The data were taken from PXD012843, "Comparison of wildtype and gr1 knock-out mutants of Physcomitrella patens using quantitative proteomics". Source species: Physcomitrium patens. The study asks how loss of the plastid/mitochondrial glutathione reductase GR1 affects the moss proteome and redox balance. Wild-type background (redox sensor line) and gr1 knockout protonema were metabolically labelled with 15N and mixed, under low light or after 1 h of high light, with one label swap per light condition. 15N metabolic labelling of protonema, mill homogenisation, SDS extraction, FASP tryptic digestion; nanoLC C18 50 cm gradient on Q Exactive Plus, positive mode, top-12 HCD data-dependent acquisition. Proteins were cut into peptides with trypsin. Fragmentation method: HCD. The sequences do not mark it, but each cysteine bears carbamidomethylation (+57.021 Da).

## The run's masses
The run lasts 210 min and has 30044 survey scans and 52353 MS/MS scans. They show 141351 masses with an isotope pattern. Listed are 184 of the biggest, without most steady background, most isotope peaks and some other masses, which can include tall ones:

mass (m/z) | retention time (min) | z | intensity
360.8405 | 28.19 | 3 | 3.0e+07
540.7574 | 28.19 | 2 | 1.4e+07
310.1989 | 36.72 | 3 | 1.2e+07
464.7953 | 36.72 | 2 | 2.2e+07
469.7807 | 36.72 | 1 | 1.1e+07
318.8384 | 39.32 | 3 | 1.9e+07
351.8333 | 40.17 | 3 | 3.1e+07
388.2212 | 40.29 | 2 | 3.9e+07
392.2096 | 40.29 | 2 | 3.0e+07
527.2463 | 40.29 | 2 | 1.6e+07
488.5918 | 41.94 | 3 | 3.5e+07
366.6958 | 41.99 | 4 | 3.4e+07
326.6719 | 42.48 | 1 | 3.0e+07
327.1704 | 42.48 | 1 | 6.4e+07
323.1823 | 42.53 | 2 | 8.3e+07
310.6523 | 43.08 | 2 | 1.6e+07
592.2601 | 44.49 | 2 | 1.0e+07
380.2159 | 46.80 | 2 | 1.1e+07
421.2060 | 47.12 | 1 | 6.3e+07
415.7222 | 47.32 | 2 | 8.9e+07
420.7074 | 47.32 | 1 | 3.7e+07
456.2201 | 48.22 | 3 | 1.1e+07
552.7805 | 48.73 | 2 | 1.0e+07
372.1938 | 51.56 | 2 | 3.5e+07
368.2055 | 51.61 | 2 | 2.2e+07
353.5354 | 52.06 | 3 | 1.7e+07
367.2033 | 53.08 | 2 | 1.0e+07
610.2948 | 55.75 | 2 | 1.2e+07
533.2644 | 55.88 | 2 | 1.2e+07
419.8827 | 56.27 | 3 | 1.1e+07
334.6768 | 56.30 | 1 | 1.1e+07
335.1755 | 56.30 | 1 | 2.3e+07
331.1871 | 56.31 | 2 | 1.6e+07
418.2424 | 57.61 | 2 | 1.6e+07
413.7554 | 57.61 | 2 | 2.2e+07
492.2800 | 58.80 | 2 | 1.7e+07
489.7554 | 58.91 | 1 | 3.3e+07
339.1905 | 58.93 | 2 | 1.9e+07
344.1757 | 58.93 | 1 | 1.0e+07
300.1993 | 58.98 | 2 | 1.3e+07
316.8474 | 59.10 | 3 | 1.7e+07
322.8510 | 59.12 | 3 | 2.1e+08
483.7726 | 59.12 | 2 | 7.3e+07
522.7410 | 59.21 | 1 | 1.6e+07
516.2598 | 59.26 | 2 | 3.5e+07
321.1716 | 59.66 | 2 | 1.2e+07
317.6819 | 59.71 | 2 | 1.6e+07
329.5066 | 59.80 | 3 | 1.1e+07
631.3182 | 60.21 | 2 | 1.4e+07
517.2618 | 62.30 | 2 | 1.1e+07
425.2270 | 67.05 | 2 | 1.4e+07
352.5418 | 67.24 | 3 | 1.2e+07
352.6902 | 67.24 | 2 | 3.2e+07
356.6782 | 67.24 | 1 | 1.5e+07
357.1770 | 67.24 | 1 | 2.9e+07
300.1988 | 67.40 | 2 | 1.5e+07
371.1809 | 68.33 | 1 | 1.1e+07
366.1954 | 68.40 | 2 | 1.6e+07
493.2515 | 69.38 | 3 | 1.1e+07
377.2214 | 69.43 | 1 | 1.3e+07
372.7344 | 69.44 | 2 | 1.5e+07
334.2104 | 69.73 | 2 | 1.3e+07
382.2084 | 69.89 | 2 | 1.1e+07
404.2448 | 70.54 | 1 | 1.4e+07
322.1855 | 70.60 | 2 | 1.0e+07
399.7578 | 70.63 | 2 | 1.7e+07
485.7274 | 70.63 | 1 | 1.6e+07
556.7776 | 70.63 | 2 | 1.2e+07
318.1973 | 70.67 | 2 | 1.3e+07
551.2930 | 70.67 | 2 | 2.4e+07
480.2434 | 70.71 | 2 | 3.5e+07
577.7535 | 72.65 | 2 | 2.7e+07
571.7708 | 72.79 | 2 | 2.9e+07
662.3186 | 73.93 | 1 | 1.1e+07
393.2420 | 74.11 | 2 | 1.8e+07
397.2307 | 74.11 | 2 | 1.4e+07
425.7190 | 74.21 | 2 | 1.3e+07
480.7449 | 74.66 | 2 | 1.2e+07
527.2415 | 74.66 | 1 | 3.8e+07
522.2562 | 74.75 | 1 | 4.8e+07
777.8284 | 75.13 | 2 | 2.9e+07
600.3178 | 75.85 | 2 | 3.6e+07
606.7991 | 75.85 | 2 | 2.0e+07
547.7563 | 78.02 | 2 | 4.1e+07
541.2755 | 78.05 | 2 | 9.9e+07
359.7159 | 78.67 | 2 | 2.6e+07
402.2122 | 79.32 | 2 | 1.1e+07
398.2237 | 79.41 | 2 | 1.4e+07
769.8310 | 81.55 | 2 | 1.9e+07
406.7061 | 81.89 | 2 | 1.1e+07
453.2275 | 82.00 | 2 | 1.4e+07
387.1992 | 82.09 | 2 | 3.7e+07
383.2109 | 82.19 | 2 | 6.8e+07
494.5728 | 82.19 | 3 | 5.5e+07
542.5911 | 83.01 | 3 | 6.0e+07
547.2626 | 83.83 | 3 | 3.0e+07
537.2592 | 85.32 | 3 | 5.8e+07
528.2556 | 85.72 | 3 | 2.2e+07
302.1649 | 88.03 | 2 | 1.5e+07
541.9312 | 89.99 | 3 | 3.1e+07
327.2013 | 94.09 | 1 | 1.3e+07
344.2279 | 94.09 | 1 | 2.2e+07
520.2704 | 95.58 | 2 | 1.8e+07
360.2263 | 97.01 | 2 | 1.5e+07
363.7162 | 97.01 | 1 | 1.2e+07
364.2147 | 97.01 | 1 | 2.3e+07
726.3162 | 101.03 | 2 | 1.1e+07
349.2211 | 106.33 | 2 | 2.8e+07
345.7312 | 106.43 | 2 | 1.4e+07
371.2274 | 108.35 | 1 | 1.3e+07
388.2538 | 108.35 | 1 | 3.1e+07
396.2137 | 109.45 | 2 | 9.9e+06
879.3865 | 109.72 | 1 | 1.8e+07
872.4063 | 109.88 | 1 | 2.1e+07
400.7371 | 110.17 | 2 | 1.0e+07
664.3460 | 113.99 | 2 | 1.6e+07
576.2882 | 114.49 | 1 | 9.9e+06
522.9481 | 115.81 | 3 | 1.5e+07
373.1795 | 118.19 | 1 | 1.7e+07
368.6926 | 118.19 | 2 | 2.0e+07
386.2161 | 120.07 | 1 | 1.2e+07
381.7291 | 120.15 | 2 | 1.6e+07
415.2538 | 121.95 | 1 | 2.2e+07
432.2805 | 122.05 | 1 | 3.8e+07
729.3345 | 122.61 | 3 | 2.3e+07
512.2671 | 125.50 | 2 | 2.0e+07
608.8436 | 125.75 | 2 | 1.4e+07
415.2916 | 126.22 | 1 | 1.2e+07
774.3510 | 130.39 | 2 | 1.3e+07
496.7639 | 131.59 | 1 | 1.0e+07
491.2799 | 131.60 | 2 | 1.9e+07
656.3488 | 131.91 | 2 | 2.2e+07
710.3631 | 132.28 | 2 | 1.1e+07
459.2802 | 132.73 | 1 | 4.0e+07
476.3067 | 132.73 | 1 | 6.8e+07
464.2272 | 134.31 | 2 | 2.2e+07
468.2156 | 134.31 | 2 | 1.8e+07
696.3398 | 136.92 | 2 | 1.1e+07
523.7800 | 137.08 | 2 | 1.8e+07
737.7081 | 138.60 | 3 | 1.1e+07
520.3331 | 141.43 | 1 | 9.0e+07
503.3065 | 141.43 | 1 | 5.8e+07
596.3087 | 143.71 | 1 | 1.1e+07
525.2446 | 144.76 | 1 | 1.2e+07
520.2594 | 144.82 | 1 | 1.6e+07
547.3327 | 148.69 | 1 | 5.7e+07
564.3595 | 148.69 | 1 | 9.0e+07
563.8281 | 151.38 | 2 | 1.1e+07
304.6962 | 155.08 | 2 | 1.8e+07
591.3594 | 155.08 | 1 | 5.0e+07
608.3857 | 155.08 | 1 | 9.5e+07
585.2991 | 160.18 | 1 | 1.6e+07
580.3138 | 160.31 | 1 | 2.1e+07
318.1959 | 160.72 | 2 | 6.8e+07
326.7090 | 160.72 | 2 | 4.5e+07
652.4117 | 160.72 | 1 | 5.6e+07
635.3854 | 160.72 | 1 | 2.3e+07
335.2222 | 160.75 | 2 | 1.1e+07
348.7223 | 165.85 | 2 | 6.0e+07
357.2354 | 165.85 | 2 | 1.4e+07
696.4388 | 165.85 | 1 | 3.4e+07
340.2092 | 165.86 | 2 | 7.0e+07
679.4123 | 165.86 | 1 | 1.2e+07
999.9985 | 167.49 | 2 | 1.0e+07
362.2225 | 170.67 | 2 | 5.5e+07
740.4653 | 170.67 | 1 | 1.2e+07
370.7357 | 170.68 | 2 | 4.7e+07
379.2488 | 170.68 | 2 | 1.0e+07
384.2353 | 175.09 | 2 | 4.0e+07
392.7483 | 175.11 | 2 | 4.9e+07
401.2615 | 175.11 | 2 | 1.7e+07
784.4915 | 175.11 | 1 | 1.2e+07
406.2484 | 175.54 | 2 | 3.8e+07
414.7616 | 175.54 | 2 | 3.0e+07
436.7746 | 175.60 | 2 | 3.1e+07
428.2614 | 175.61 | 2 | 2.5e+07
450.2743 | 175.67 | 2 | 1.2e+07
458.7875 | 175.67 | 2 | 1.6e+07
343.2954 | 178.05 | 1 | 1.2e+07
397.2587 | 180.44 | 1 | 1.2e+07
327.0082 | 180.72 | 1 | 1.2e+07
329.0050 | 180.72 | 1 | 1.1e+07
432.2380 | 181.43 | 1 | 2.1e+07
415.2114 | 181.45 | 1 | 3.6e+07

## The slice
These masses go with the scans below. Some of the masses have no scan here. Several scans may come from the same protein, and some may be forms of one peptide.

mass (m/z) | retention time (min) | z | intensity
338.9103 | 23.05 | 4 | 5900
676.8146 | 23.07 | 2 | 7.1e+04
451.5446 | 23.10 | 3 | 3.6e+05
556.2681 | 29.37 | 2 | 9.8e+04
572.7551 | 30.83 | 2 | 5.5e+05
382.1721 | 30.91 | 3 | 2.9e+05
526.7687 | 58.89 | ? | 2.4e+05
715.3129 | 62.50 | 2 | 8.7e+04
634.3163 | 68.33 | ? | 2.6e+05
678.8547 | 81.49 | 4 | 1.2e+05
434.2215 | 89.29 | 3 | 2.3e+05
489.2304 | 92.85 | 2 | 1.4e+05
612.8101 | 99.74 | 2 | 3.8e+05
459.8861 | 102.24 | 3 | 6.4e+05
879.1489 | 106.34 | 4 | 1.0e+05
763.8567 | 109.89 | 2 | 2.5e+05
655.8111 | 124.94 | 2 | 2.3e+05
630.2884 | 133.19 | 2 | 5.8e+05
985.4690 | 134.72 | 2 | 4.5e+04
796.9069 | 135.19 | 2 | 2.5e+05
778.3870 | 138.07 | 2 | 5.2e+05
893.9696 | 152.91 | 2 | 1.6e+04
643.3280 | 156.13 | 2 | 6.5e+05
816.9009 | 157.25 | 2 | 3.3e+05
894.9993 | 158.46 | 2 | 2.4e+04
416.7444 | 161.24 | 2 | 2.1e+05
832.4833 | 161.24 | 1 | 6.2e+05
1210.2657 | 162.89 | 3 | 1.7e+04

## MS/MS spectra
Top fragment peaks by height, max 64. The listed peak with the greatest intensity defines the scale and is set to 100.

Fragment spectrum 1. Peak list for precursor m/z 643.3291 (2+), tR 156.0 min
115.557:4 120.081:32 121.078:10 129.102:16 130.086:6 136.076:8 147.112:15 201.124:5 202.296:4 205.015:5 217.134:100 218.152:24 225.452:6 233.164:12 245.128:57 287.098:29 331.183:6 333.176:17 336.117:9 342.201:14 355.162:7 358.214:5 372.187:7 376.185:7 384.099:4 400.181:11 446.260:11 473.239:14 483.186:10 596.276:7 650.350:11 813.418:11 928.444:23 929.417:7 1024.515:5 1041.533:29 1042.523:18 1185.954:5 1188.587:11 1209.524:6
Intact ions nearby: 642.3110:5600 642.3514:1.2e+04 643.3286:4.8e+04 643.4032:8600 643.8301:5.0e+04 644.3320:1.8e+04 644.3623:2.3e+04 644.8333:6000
Candidate peptides: {"PFLDYGFIDAK": "99%"}
Protein: Pectinesterase (pme1, A9TIA5)
Fragment ions: 120.081 = imm F | 129.102 = y1-H2O | 130.086 = y1-NH3 | 136.076 = imm Y | 147.112 = y1 | 201.124 = y2-NH3 | 217.134 = a2 | 218.152 = y2 | 245.128 = b2 | 333.176 = y3 | 336.117 = internal-DYG | 358.214 = b3 | 376.185 = internal-FLD | 446.260 = y4 | 473.239 = b4 | 483.186 = internal-DYGF | 650.350 = y6 | 813.418 = y7 | 928.444 = y8 | 1024.515 = y9-NH3 | 1041.533 = y9 | 1188.587 = y10

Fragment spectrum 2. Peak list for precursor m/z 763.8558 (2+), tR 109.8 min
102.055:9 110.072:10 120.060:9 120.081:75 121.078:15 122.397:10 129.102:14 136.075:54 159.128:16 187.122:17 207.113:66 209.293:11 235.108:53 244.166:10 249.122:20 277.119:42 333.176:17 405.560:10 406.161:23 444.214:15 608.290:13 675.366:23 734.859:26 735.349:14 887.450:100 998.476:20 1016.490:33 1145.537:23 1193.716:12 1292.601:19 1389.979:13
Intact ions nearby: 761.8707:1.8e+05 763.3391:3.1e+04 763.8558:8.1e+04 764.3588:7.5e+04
Candidate peptides: {"AYFEEPDTIQGEK": "99%"}
Protein: Uncharacterized protein (LOC112273872, A0A7I4C500)
Fragment ions: 102.055 = imm E | 120.081 = imm F | 129.102 = y1-H2O | 136.075 = imm Y | 207.113 = a2 | 235.108 = b2 | 249.122 = internal-FE-CO | 277.119 = internal-FE | 333.176 = y3 | 406.161 = internal-FEE | 444.214 = y4-NH3 | 675.366 = y6 | 887.450 = y8 | 998.476 = y9-H2O | 1016.490 = y9 | 1145.537 = y10 | 1292.601 = y11

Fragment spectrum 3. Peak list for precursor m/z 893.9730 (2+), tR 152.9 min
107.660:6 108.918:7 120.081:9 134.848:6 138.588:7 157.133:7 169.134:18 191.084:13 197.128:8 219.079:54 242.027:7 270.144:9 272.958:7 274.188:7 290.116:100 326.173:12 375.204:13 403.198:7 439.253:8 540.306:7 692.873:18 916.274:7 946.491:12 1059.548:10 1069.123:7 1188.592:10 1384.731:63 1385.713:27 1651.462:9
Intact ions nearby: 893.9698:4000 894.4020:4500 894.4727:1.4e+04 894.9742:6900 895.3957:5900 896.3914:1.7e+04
Candidate peptides: {"SMAIPVELTDQDQLVK": "90%"}
Protein: T-complex protein 1 subunit delta (LOC112275283, A9T431)
Fragment ions: 169.134 = internal-PV-CO | 191.084 = a2 | 197.128 = internal-PV | 219.079 = b2 | 290.116 = b3 | 326.173 = internal-PVE | 375.204 = a4 | 403.198 = b4 | 439.253 = internal-IPVE | 692.873 = y12++ | 946.491 = y8 | 1059.548 = y9 | 1188.592 = y10 | 1384.731 = y12

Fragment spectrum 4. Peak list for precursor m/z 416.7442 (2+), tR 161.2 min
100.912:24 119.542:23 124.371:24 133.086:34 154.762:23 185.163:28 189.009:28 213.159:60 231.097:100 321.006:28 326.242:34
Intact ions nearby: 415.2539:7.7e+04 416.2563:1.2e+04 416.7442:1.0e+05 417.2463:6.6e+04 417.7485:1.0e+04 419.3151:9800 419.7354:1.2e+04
Candidate peptides: {"IVIYIPD": "95%"}
Protein: Pectinesterase (pme1, A9TIA5)
Fragment ions: 185.163 = a2 | 213.159 = b2 | 231.097 = y2 | 326.242 = b3

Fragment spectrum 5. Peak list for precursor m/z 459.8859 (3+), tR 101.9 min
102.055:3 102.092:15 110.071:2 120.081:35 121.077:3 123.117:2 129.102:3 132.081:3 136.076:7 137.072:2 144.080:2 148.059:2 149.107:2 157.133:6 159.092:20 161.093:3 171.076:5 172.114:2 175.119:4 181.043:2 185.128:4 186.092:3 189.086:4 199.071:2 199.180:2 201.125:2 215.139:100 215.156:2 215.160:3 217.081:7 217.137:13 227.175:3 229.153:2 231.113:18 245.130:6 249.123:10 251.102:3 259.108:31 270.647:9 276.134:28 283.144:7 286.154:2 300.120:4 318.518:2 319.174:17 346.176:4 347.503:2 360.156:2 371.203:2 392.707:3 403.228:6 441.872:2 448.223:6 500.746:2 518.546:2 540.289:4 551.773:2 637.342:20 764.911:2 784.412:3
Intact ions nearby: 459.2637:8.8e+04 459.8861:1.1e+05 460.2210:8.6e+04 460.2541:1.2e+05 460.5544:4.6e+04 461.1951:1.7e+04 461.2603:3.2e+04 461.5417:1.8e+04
Candidate peptides: {"EFTSEFPHVER": "98%"}
Protein: Uncharacterized protein (LOC112273872, A0A7I4C500)
Fragment ions: 102.055 = a1 | 110.071 = imm H | 120.081 = imm F | 175.119 = y1 | 249.123 = a2 | 259.108 = b2-H2O | 270.647 = y4++ | 286.154 = y2-H2O | 319.174 = y5++ | 360.156 = b3-H2O | 392.707 = y6++ | 403.228 = y3 | 448.223 = y7-H2O++ | 500.746 = y8++ | 540.289 = y4 | 637.342 = y5 | 784.412 = y6

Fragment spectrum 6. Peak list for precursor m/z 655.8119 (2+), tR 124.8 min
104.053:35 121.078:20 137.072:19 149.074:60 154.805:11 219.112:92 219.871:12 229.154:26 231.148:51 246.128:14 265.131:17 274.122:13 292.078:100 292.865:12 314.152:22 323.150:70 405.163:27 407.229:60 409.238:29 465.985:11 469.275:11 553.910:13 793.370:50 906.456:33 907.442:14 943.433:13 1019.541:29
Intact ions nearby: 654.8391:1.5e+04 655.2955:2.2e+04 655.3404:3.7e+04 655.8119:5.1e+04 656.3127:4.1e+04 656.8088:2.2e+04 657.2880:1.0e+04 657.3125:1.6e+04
Candidate peptides: {"MCILGEEAPYK": "90%"}
Protein: Uncharacterized protein (LOC112273872, A0A7I4C500)
Fragment ions: 104.053 = imm M | 292.078 = b2 | 405.163 = b3 | 407.229 = y3 | 793.370 = y7 | 906.456 = y8 | 1019.541 = y9

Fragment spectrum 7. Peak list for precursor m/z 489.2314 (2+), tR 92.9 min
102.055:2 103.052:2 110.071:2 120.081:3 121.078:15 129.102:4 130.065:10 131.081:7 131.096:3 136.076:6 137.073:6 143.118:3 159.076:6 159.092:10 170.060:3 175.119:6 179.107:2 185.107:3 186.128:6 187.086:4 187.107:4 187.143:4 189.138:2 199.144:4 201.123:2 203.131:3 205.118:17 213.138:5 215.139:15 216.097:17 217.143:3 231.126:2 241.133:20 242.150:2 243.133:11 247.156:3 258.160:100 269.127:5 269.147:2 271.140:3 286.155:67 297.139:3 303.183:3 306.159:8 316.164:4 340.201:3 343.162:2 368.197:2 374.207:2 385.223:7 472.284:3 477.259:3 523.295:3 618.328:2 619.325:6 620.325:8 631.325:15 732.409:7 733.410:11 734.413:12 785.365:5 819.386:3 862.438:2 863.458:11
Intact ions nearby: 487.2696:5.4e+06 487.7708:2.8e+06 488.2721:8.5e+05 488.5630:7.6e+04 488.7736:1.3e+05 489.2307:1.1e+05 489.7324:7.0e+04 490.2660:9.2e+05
Candidate peptides: {"SAGMPIDMR": "90%"}
Protein: S-formylglutathione hydrolase (LOC112288905, A0A2K1JU13)
Fragment ions: 131.081 = a2 | 159.076 = b2 | 175.119 = y1 | 216.097 = b3 | 306.159 = y2 | 316.164 = y5++ | 631.325 = y5 | 819.386 = y7

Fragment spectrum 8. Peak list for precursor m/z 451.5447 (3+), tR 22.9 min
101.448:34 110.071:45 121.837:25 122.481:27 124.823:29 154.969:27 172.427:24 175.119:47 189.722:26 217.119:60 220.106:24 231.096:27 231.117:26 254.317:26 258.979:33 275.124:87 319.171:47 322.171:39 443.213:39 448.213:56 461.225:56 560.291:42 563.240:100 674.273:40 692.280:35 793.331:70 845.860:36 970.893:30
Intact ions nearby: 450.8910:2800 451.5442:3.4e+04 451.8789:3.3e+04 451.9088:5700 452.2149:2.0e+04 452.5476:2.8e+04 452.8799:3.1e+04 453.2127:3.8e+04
Candidate peptides: {"HHSVVTEDEGSR": "99%"}
Protein: Uncharacterized protein (LOC112280399, A0A7I4DE27)
Fragment ions: 110.071 = imm H | 175.119 = y1 | 231.096 = internal-TE | 231.117 = b4++ | 275.124 = b2 | 319.171 = y3 | 322.171 = b6-H2O++ | 443.213 = b4-H2O | 448.213 = y4 | 461.225 = b4 | 560.291 = b5 | 563.240 = y5 | 674.273 = y6-H2O | 692.280 = y6 | 793.331 = y7

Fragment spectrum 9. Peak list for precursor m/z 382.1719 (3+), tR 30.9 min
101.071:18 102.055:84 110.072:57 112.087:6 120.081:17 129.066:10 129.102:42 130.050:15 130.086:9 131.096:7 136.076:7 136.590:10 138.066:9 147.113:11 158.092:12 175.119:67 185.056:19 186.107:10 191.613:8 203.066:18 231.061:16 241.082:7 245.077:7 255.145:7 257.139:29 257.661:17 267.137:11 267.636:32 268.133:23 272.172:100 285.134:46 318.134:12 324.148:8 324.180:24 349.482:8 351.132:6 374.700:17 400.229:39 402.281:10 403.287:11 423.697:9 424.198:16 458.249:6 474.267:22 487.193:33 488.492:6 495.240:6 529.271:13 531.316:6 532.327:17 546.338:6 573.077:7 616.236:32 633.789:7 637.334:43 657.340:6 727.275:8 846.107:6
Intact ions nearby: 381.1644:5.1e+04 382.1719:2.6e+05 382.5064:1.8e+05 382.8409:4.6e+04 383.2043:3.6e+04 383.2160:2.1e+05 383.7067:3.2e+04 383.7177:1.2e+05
Candidate peptides: {"HFSDEEQPR": "99%"}
Protein: Uncharacterized protein (LOC112280399, A0A7I4DE27)
Fragment ions: 101.071 = imm Q | 102.055 = imm E | 110.072 = imm H | 112.087 = imm R-NH3 | 120.081 = imm F | 136.590 = y2++ | 158.092 = y1-NH3 | 175.119 = y1 | 185.056 = internal-SD-H2O | 203.066 = internal-SD | 245.077 = internal-DE | 255.145 = y2-NH3 | 257.139 = a2 | 272.172 = y2 | 285.134 = b2 | 400.229 = y3 | 487.193 = b4 | 529.271 = y4 | 616.236 = b5

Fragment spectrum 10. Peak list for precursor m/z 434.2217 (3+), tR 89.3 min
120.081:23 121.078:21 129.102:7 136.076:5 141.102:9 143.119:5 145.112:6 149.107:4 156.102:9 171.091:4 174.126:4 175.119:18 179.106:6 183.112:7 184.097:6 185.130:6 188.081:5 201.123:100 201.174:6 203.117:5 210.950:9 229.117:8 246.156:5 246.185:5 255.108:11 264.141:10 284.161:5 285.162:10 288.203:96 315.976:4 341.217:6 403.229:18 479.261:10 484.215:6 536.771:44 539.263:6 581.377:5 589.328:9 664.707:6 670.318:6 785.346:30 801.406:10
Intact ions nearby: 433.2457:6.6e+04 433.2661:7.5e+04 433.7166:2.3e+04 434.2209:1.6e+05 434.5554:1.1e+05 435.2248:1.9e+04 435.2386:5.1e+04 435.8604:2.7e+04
Candidate peptides: {"DLDRPDSVDLR": "99%"}
Protein: T-complex protein 1 subunit delta (LOC112275283, A9T431)
Fragment ions: 175.119 = y1 | 201.123 = a2 | 229.117 = b2 | 288.203 = y2 | 403.229 = y3 | 479.261 = y8++ | 484.215 = internal-DRPD | 536.771 = y9++ | 589.328 = y5 | 801.406 = y7

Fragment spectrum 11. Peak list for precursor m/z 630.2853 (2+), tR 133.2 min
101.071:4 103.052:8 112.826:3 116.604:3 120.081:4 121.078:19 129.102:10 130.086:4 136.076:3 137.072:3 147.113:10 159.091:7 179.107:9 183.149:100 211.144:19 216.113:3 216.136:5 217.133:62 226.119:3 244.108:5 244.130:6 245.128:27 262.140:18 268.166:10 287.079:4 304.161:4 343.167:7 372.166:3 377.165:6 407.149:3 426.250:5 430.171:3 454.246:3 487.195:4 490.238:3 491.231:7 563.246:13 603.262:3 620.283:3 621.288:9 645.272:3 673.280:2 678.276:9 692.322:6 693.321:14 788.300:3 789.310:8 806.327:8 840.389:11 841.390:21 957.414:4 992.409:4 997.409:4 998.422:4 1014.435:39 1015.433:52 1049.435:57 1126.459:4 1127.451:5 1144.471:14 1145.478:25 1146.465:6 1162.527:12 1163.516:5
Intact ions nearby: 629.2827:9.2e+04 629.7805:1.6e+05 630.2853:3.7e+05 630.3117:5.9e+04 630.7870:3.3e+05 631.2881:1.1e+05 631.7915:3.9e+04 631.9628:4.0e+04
Candidate peptides: {"PIGWQDWDDK": "99%"}
Protein: Pectinesterase (pme1, A9TIA5)
Fragment ions: 101.071 = imm Q | 129.102 = y1-H2O | 130.086 = y1-NH3 | 147.113 = y1 | 159.091 = imm W | 183.149 = a2 | 211.144 = b2 | 216.113 = internal-GW-CO | 244.108 = internal-GW | 244.130 = y2-H2O | 262.140 = y2 | 268.166 = b3 | 372.166 = internal-GWQ | 377.165 = y3 | 426.250 = a4 | 430.171 = internal-WQD | 454.246 = b4 | 487.195 = internal-GWQD | 563.246 = y4 | 621.288 = p-H2O++ | 678.276 = y5 | 789.310 = y6-NH3 | 806.327 = y6 | 992.409 = y7 | 998.422 = b8 | 1049.435 = y8 | 1145.478 = y9-NH3 | 1162.527 = y9

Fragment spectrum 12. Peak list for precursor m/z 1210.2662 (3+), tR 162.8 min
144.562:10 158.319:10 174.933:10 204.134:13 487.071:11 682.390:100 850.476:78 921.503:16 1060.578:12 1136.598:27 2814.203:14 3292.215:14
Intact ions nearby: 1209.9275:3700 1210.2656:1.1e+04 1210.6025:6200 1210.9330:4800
Candidate peptides: {"AGGTAKSASTAIESKGFIAYDCTFANSAPAPPGGAVGK picked at isotope +1": "55%"}
Protein: Pectinesterase (pme1, A9TIA5), if the peptide is right
Fragment ions: 204.134 = y2 | 682.390 = y8 | 850.476 = y10 | 921.503 = y11

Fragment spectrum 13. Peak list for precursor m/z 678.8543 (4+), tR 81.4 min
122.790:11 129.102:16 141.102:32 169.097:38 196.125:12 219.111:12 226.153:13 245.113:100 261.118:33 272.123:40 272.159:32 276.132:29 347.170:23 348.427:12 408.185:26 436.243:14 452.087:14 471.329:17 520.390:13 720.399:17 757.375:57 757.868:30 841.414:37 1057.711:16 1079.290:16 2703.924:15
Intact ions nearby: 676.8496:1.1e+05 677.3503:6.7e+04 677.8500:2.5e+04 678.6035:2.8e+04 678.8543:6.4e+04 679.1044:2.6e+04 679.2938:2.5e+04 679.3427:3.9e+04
Candidate peptides: {"AAPAPKPASAPAPAPESVDDEEAAPVKK picked at isotope +1": "60%"}
Protein: Uncharacterized protein (LOC112273872, A0A7I4C500), if the peptide is right
Fragment ions: 129.102 = y1-H2O | 436.243 = y8++ | 471.329 = y4 | 757.375 = y14++ | 841.414 = y16++

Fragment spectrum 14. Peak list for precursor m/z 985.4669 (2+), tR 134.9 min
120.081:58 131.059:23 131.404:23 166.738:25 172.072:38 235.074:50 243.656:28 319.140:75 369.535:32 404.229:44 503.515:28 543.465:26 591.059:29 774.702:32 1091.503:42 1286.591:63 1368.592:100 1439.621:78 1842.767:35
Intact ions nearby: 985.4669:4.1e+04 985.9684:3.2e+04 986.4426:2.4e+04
Candidate peptides: {"GNFLVAGGYSSEDANEAIR": "90%"}
Protein: NADH:flavin oxidoreductase/NADH oxidase N-terminal domain-containing protein (LOC112277486, A0A2K1IDL9)
Fragment ions: 120.081 = imm F | 172.072 = b2 | 319.140 = b3 | 1091.503 = y10 | 1368.592 = b14 | 1439.621 = y14

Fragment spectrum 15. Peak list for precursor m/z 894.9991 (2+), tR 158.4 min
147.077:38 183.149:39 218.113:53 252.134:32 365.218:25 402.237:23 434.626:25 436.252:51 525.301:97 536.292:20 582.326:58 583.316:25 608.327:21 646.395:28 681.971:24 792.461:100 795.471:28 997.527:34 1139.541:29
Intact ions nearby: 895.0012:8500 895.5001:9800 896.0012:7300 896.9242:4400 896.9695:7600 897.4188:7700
Candidate peptides: {"IIGEVSQAAQPLGPPLAQ": "90%"}
Protein: Uncharacterized protein (LOC112273872, A0A7I4C500)
Fragment ions: 147.077 = y1 | 218.113 = y2 | 252.134 = internal-GPP | 365.218 = internal-PLGP | 525.301 = y5 | 582.326 = y6 | 792.461 = y8 | 997.527 = b10

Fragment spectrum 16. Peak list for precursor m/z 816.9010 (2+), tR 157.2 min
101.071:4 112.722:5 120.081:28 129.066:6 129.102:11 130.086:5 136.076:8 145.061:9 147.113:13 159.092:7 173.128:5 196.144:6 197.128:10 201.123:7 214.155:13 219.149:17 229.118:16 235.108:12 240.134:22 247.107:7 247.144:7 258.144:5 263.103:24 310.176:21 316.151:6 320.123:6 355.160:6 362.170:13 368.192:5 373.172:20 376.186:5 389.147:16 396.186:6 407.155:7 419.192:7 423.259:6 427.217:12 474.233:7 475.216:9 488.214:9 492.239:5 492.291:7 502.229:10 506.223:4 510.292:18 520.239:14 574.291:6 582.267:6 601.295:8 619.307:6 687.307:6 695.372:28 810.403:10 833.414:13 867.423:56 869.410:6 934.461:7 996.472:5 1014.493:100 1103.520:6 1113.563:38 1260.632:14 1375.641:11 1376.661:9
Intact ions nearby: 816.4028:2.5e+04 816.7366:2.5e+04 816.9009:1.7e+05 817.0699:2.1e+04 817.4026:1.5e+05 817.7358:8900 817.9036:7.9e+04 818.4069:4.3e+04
Candidate peptides: {"GSIDFVFGDGQSIYK": "99%"}
Protein: Pectinesterase (pme1, A9TIA5)
Fragment ions: 101.071 = imm Q | 120.081 = imm F | 129.102 = y1-H2O | 130.086 = y1-NH3 | 136.076 = imm Y | 145.061 = b2 | 147.113 = y1 | 173.128 = internal-SI-CO | 201.123 = internal-SI | 219.149 = internal-FV-CO | 229.118 = internal-ID | 235.108 = internal-DF-CO | 240.134 = b3-H2O | 247.144 = internal-FV | 258.144 = b3 | 263.103 = internal-DF | 310.176 = y2 | 316.151 = internal-SID | 320.123 = internal-FGD | 355.160 = b4-H2O | 362.170 = internal-DFV | 373.172 = b4 | 376.186 = internal-IDF | 419.192 = internal-VFGD | 423.259 = y3 | 502.229 = b5-H2O | 510.292 = y4 | 520.239 = b5 | 601.295 = b6-H2O | 619.307 = b6 | 695.372 = y6 | 810.403 = y7 | 867.423 = y8 | 996.472 = y9-H2O | 1014.493 = y9 | 1113.563 = y10 | 1260.632 = y11 | 1375.641 = y12

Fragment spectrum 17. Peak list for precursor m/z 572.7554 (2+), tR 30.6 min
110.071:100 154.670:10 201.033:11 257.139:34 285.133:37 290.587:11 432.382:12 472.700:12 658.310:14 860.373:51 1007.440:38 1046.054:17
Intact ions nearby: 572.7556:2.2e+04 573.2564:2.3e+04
Candidate peptides: {"HFSDEEQPR": "90%"}
Protein: Uncharacterized protein (LOC112280399, A0A7I4DE27)
Fragment ions: 110.071 = imm H | 257.139 = a2 | 285.133 = b2 | 658.310 = y5 | 860.373 = y7 | 1007.440 = y8

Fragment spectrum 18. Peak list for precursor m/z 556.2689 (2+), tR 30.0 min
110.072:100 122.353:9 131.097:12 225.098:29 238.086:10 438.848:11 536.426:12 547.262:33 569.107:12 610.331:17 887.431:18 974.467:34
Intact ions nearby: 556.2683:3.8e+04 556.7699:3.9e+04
Candidate peptides: {"HSGGYPPSGPR": "90%"}
Protein: Uncharacterized protein (LOC112280399, A0A7I4DE27)
Fragment ions: 110.072 = imm H | 225.098 = b2 | 547.262 = p-H2O++ | 610.331 = y6 | 887.431 = y9 | 974.467 = y10

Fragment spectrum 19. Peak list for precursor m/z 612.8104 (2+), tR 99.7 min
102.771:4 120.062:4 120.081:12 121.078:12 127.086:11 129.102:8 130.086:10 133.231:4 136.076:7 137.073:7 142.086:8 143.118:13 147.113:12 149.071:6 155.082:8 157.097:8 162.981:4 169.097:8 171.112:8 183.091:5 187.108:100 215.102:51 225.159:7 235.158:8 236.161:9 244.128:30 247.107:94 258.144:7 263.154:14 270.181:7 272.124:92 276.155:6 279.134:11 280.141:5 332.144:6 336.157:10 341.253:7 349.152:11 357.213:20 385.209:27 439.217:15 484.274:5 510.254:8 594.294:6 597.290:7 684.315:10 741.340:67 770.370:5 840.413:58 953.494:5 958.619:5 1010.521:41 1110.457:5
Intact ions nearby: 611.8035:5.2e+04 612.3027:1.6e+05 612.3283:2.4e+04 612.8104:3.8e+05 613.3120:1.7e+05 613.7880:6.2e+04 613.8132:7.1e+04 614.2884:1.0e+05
Candidate peptides: {"DVGLVGSSAYEK": "99%"}
Protein: Uncharacterized protein (LOC112273872, A0A7I4C500)
Fragment ions: 129.102 = y1-H2O | 130.086 = y1-NH3 | 136.076 = imm Y | 143.118 = internal-GL-CO | 147.113 = y1 | 157.097 = internal-VG | 171.112 = internal-GL | 187.108 = a2 | 215.102 = b2 | 244.128 = a3 | 258.144 = y2-H2O | 270.181 = internal-VGL | 272.124 = b3 | 276.155 = y2 | 357.213 = a4 | 385.209 = b4 | 439.217 = y3 | 484.274 = b5 | 510.254 = y4 | 597.290 = y5 | 684.315 = y6 | 741.340 = y7 | 840.413 = y8 | 953.494 = y9 | 1010.521 = y10

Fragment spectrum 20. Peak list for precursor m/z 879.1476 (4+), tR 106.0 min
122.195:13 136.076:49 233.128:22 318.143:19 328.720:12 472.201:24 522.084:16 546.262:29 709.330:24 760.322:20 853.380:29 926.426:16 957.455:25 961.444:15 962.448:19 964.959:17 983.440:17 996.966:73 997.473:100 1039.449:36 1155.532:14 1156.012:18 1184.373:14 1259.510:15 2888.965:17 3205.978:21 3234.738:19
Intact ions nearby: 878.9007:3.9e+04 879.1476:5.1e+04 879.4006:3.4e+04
Candidate peptides: {"YGSNLEHRPPPM[Oxidation]PVSGDAAPYGYGEGSYGQEGR picked at isotope +2": "90%"}
Protein: Uncharacterized protein (LOC112280399, A0A7I4DE27)
Fragment ions: 136.076 = imm Y | 318.143 = internal-PYG | 546.262 = y5 | 709.330 = y6 | 760.322 = y14++ | 853.380 = y8 | 957.455 = b8 | 961.444 = b18++ | 996.966 = b19++ | 997.473 = b19++ isotope | 1039.449 = y10 | 1155.532 = b22++

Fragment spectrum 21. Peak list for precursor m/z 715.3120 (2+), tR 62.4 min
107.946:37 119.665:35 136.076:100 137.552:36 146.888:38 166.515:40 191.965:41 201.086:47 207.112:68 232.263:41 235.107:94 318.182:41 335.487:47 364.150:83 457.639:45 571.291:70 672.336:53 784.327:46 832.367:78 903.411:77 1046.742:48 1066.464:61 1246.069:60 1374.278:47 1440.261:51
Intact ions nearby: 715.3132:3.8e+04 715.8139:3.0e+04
Candidate peptides: {"YAEYACTGPGANR": "99%"}
Protein: Pectinesterase (pme1, A9TIA5)
Fragment ions: 136.076 = imm Y | 201.086 = internal-AE | 207.112 = a2 | 235.107 = b2 | 364.150 = b3 | 571.291 = y6 | 672.336 = y7 | 832.367 = y8 | 903.411 = y9 | 1066.464 = y10

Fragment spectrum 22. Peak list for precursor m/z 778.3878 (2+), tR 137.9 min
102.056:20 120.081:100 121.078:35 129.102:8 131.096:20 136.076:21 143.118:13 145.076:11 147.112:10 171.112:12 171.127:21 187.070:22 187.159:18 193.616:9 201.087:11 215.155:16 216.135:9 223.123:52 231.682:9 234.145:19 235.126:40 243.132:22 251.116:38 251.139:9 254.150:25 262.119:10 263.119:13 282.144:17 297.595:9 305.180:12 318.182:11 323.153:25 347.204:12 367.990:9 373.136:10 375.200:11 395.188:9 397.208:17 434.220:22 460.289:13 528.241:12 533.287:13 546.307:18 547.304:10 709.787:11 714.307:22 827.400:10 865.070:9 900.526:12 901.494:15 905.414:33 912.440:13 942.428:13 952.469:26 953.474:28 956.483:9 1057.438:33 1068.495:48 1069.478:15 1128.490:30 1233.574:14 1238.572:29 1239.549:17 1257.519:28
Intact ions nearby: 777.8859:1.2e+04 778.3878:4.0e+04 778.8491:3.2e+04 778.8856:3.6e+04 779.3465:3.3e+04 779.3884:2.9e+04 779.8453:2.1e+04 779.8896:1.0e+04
Candidate peptides: {"LGFGLYNEEVEASK": "99%"}
Protein: Uncharacterized protein (LOC112273872, A0A7I4C500)
Fragment ions: 102.056 = imm E | 120.081 = imm F | 129.102 = y1-H2O | 136.076 = imm Y | 143.118 = a2 | 147.112 = y1 | 171.112 = b2 | 216.135 = y2-H2O | 234.145 = y2 | 262.119 = internal-GFG | 305.180 = y3 | 318.182 = b3 | 347.204 = a4 | 373.136 = internal-NEE | 375.200 = b4 | 434.220 = y4 | 533.287 = y5 | 905.414 = y8 | 1068.495 = y9 | 1233.574 = b11-H2O | 1238.572 = y11
Likely co-fragmented peptide: EGIEADDLADMYSK, 2+, precursor 778.85. Ions: 187.070 = b2 | 397.208 = y3 | 714.307 = y6 | 1057.438 = y9 | 1257.519 = y11

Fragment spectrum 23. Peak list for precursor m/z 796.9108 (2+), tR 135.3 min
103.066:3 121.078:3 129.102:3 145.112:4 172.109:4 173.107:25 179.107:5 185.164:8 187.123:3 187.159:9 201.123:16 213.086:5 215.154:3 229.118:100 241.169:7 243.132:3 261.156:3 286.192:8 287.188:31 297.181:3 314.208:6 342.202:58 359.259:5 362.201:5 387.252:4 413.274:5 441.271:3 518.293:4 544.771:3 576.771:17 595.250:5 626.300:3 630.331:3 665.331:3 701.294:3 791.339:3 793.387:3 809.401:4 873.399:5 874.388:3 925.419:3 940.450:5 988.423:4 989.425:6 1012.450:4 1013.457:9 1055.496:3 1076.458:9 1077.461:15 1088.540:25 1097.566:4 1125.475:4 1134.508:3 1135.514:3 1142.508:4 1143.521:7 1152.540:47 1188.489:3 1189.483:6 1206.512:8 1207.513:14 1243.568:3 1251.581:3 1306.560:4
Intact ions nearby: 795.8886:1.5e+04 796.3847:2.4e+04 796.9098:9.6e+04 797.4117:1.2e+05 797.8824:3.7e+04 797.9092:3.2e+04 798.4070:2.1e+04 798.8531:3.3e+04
Candidate peptides: {"VEIVPDFQM[Oxidation]GVTNK": "90%"}
Protein: Uncharacterized protein (LOC112273872, A0A7I4C500)
Fragment ions: 129.102 = y1-H2O | 201.123 = a2 | 213.086 = internal-PD | 229.118 = b2 | 243.132 = internal-EI | 261.156 = y2 | 314.208 = a3 | 342.202 = b3 | 362.201 = y3 | 413.274 = a4 | 441.271 = b4 | 518.293 = y5 | 544.771 = y10-CH4SO++ | 576.771 = y10++ | 626.300 = y11++ | 665.331 = y6 | 793.387 = y7 | 940.450 = y8 | 1055.496 = y9 | 1088.540 = y10-CH4SO | 1134.508 = y10-H2O | 1135.514 = y10-NH3 | 1152.540 = y10

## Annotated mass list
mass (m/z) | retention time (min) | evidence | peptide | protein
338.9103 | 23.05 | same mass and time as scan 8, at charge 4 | HHSVVTEDEGSR | Uncharacterized protein (A0A7I4DE27)
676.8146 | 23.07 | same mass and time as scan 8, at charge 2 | HHSVVTEDEGSR | Uncharacterized protein (A0A7I4DE27)
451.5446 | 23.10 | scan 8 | HHSVVTEDEGSR | Uncharacterized protein (A0A7I4DE27)
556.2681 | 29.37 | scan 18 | HSGGYPPSGPR | Uncharacterized protein (A0A7I4DE27)
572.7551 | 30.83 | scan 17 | HFSDEEQPR | Uncharacterized protein (A0A7I4DE27)
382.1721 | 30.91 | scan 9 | HFSDEEQPR | Uncharacterized protein (A0A7I4DE27)
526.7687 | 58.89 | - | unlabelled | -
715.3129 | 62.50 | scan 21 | YAEYACTGPGANR | pme1
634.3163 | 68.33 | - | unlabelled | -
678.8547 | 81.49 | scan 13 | AAPAPKPASAPAPAPESVDDEEAAPVKK picked at isotope +1 (uncertain) | Uncharacterized protein (A0A7I4C500), if the peptide is right
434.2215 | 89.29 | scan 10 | DLDRPDSVDLR | T-complex protein 1 subunit delta (A9T431)
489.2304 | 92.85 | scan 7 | SAGMPIDMR | S-formylglutathione hydrolase (A0A2K1JU13)
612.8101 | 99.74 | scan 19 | DVGLVGSSAYEK | Uncharacterized protein (A0A7I4C500)
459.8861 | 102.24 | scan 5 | EFTSEFPHVER | Uncharacterized protein (A0A7I4C500)
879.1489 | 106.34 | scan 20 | YGSNLEHRPPPM[Oxidation]PVSGDAAPYGYGEGSYGQEGR picked at isotope +2 | Uncharacterized protein (A0A7I4DE27)
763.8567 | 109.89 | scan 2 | AYFEEPDTIQGEK | Uncharacterized protein (A0A7I4C500)
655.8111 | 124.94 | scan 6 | MCILGEEAPYK | Uncharacterized protein (A0A7I4C500)
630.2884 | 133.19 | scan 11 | PIGWQDWDDK | pme1
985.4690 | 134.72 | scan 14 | GNFLVAGGYSSEDANEAIR | NADH:flavin oxidoreductase/NADH oxidase N-terminal domain-containing protein (A0A2K1IDL9)
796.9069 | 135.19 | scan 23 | VEIVPDFQM[Oxidation]GVTNK | Uncharacterized protein (A0A7I4C500)
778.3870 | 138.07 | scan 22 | LGFGLYNEEVEASK | Uncharacterized protein (A0A7I4C500)
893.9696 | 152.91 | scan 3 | SMAIPVELTDQDQLVK | T-complex protein 1 subunit delta (A9T431)
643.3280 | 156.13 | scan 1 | PFLDYGFIDAK | pme1
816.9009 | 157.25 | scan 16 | GSIDFVFGDGQSIYK | pme1
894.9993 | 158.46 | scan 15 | IIGEVSQAAQPLGPPLAQ | Uncharacterized protein (A0A7I4C500)
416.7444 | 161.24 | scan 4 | IVIYIPD | pme1
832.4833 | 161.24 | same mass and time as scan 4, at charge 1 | IVIYIPD | pme1
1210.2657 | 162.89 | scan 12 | AGGTAKSASTAIESKGFIAYDCTFANSAPAPPGGAVGK picked at isotope +1 (uncertain) | pme1, if the peptide is right

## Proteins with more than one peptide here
- Scans 1, 4, 11, 16 and 21: 5 peptides of Pectinesterase (pme1, A9TIA5). These scans cover residues 108-114, 229-243, 309-318, 326-338 and 355-365 of its 371 residues. Scan 12 may belong here too.
- Scans 2, 5, 6, 15, 19, 22 and 23: 7 peptides of Uncharacterized protein (LOC112273872, A0A7I4C500). These scans cover residues 30-43, 81-92, 118-131, 179-189, 203-220, 358-368 and 412-424 of its 432 residues. Scan 13 may belong here too.
- Scans 3 and 10: 2 peptides of T-complex protein 1 subunit delta (LOC112275283, A9T431). These scans cover residues 139-154 and 185-195 of its 529 residues.
- Scans 8, 9, 17, 18 and 20: 4 peptides of Uncharacterized protein (LOC112280399, A0A7I4DE27). These scans cover residues 28-69, 80-90 and 107-118 of its 293 residues.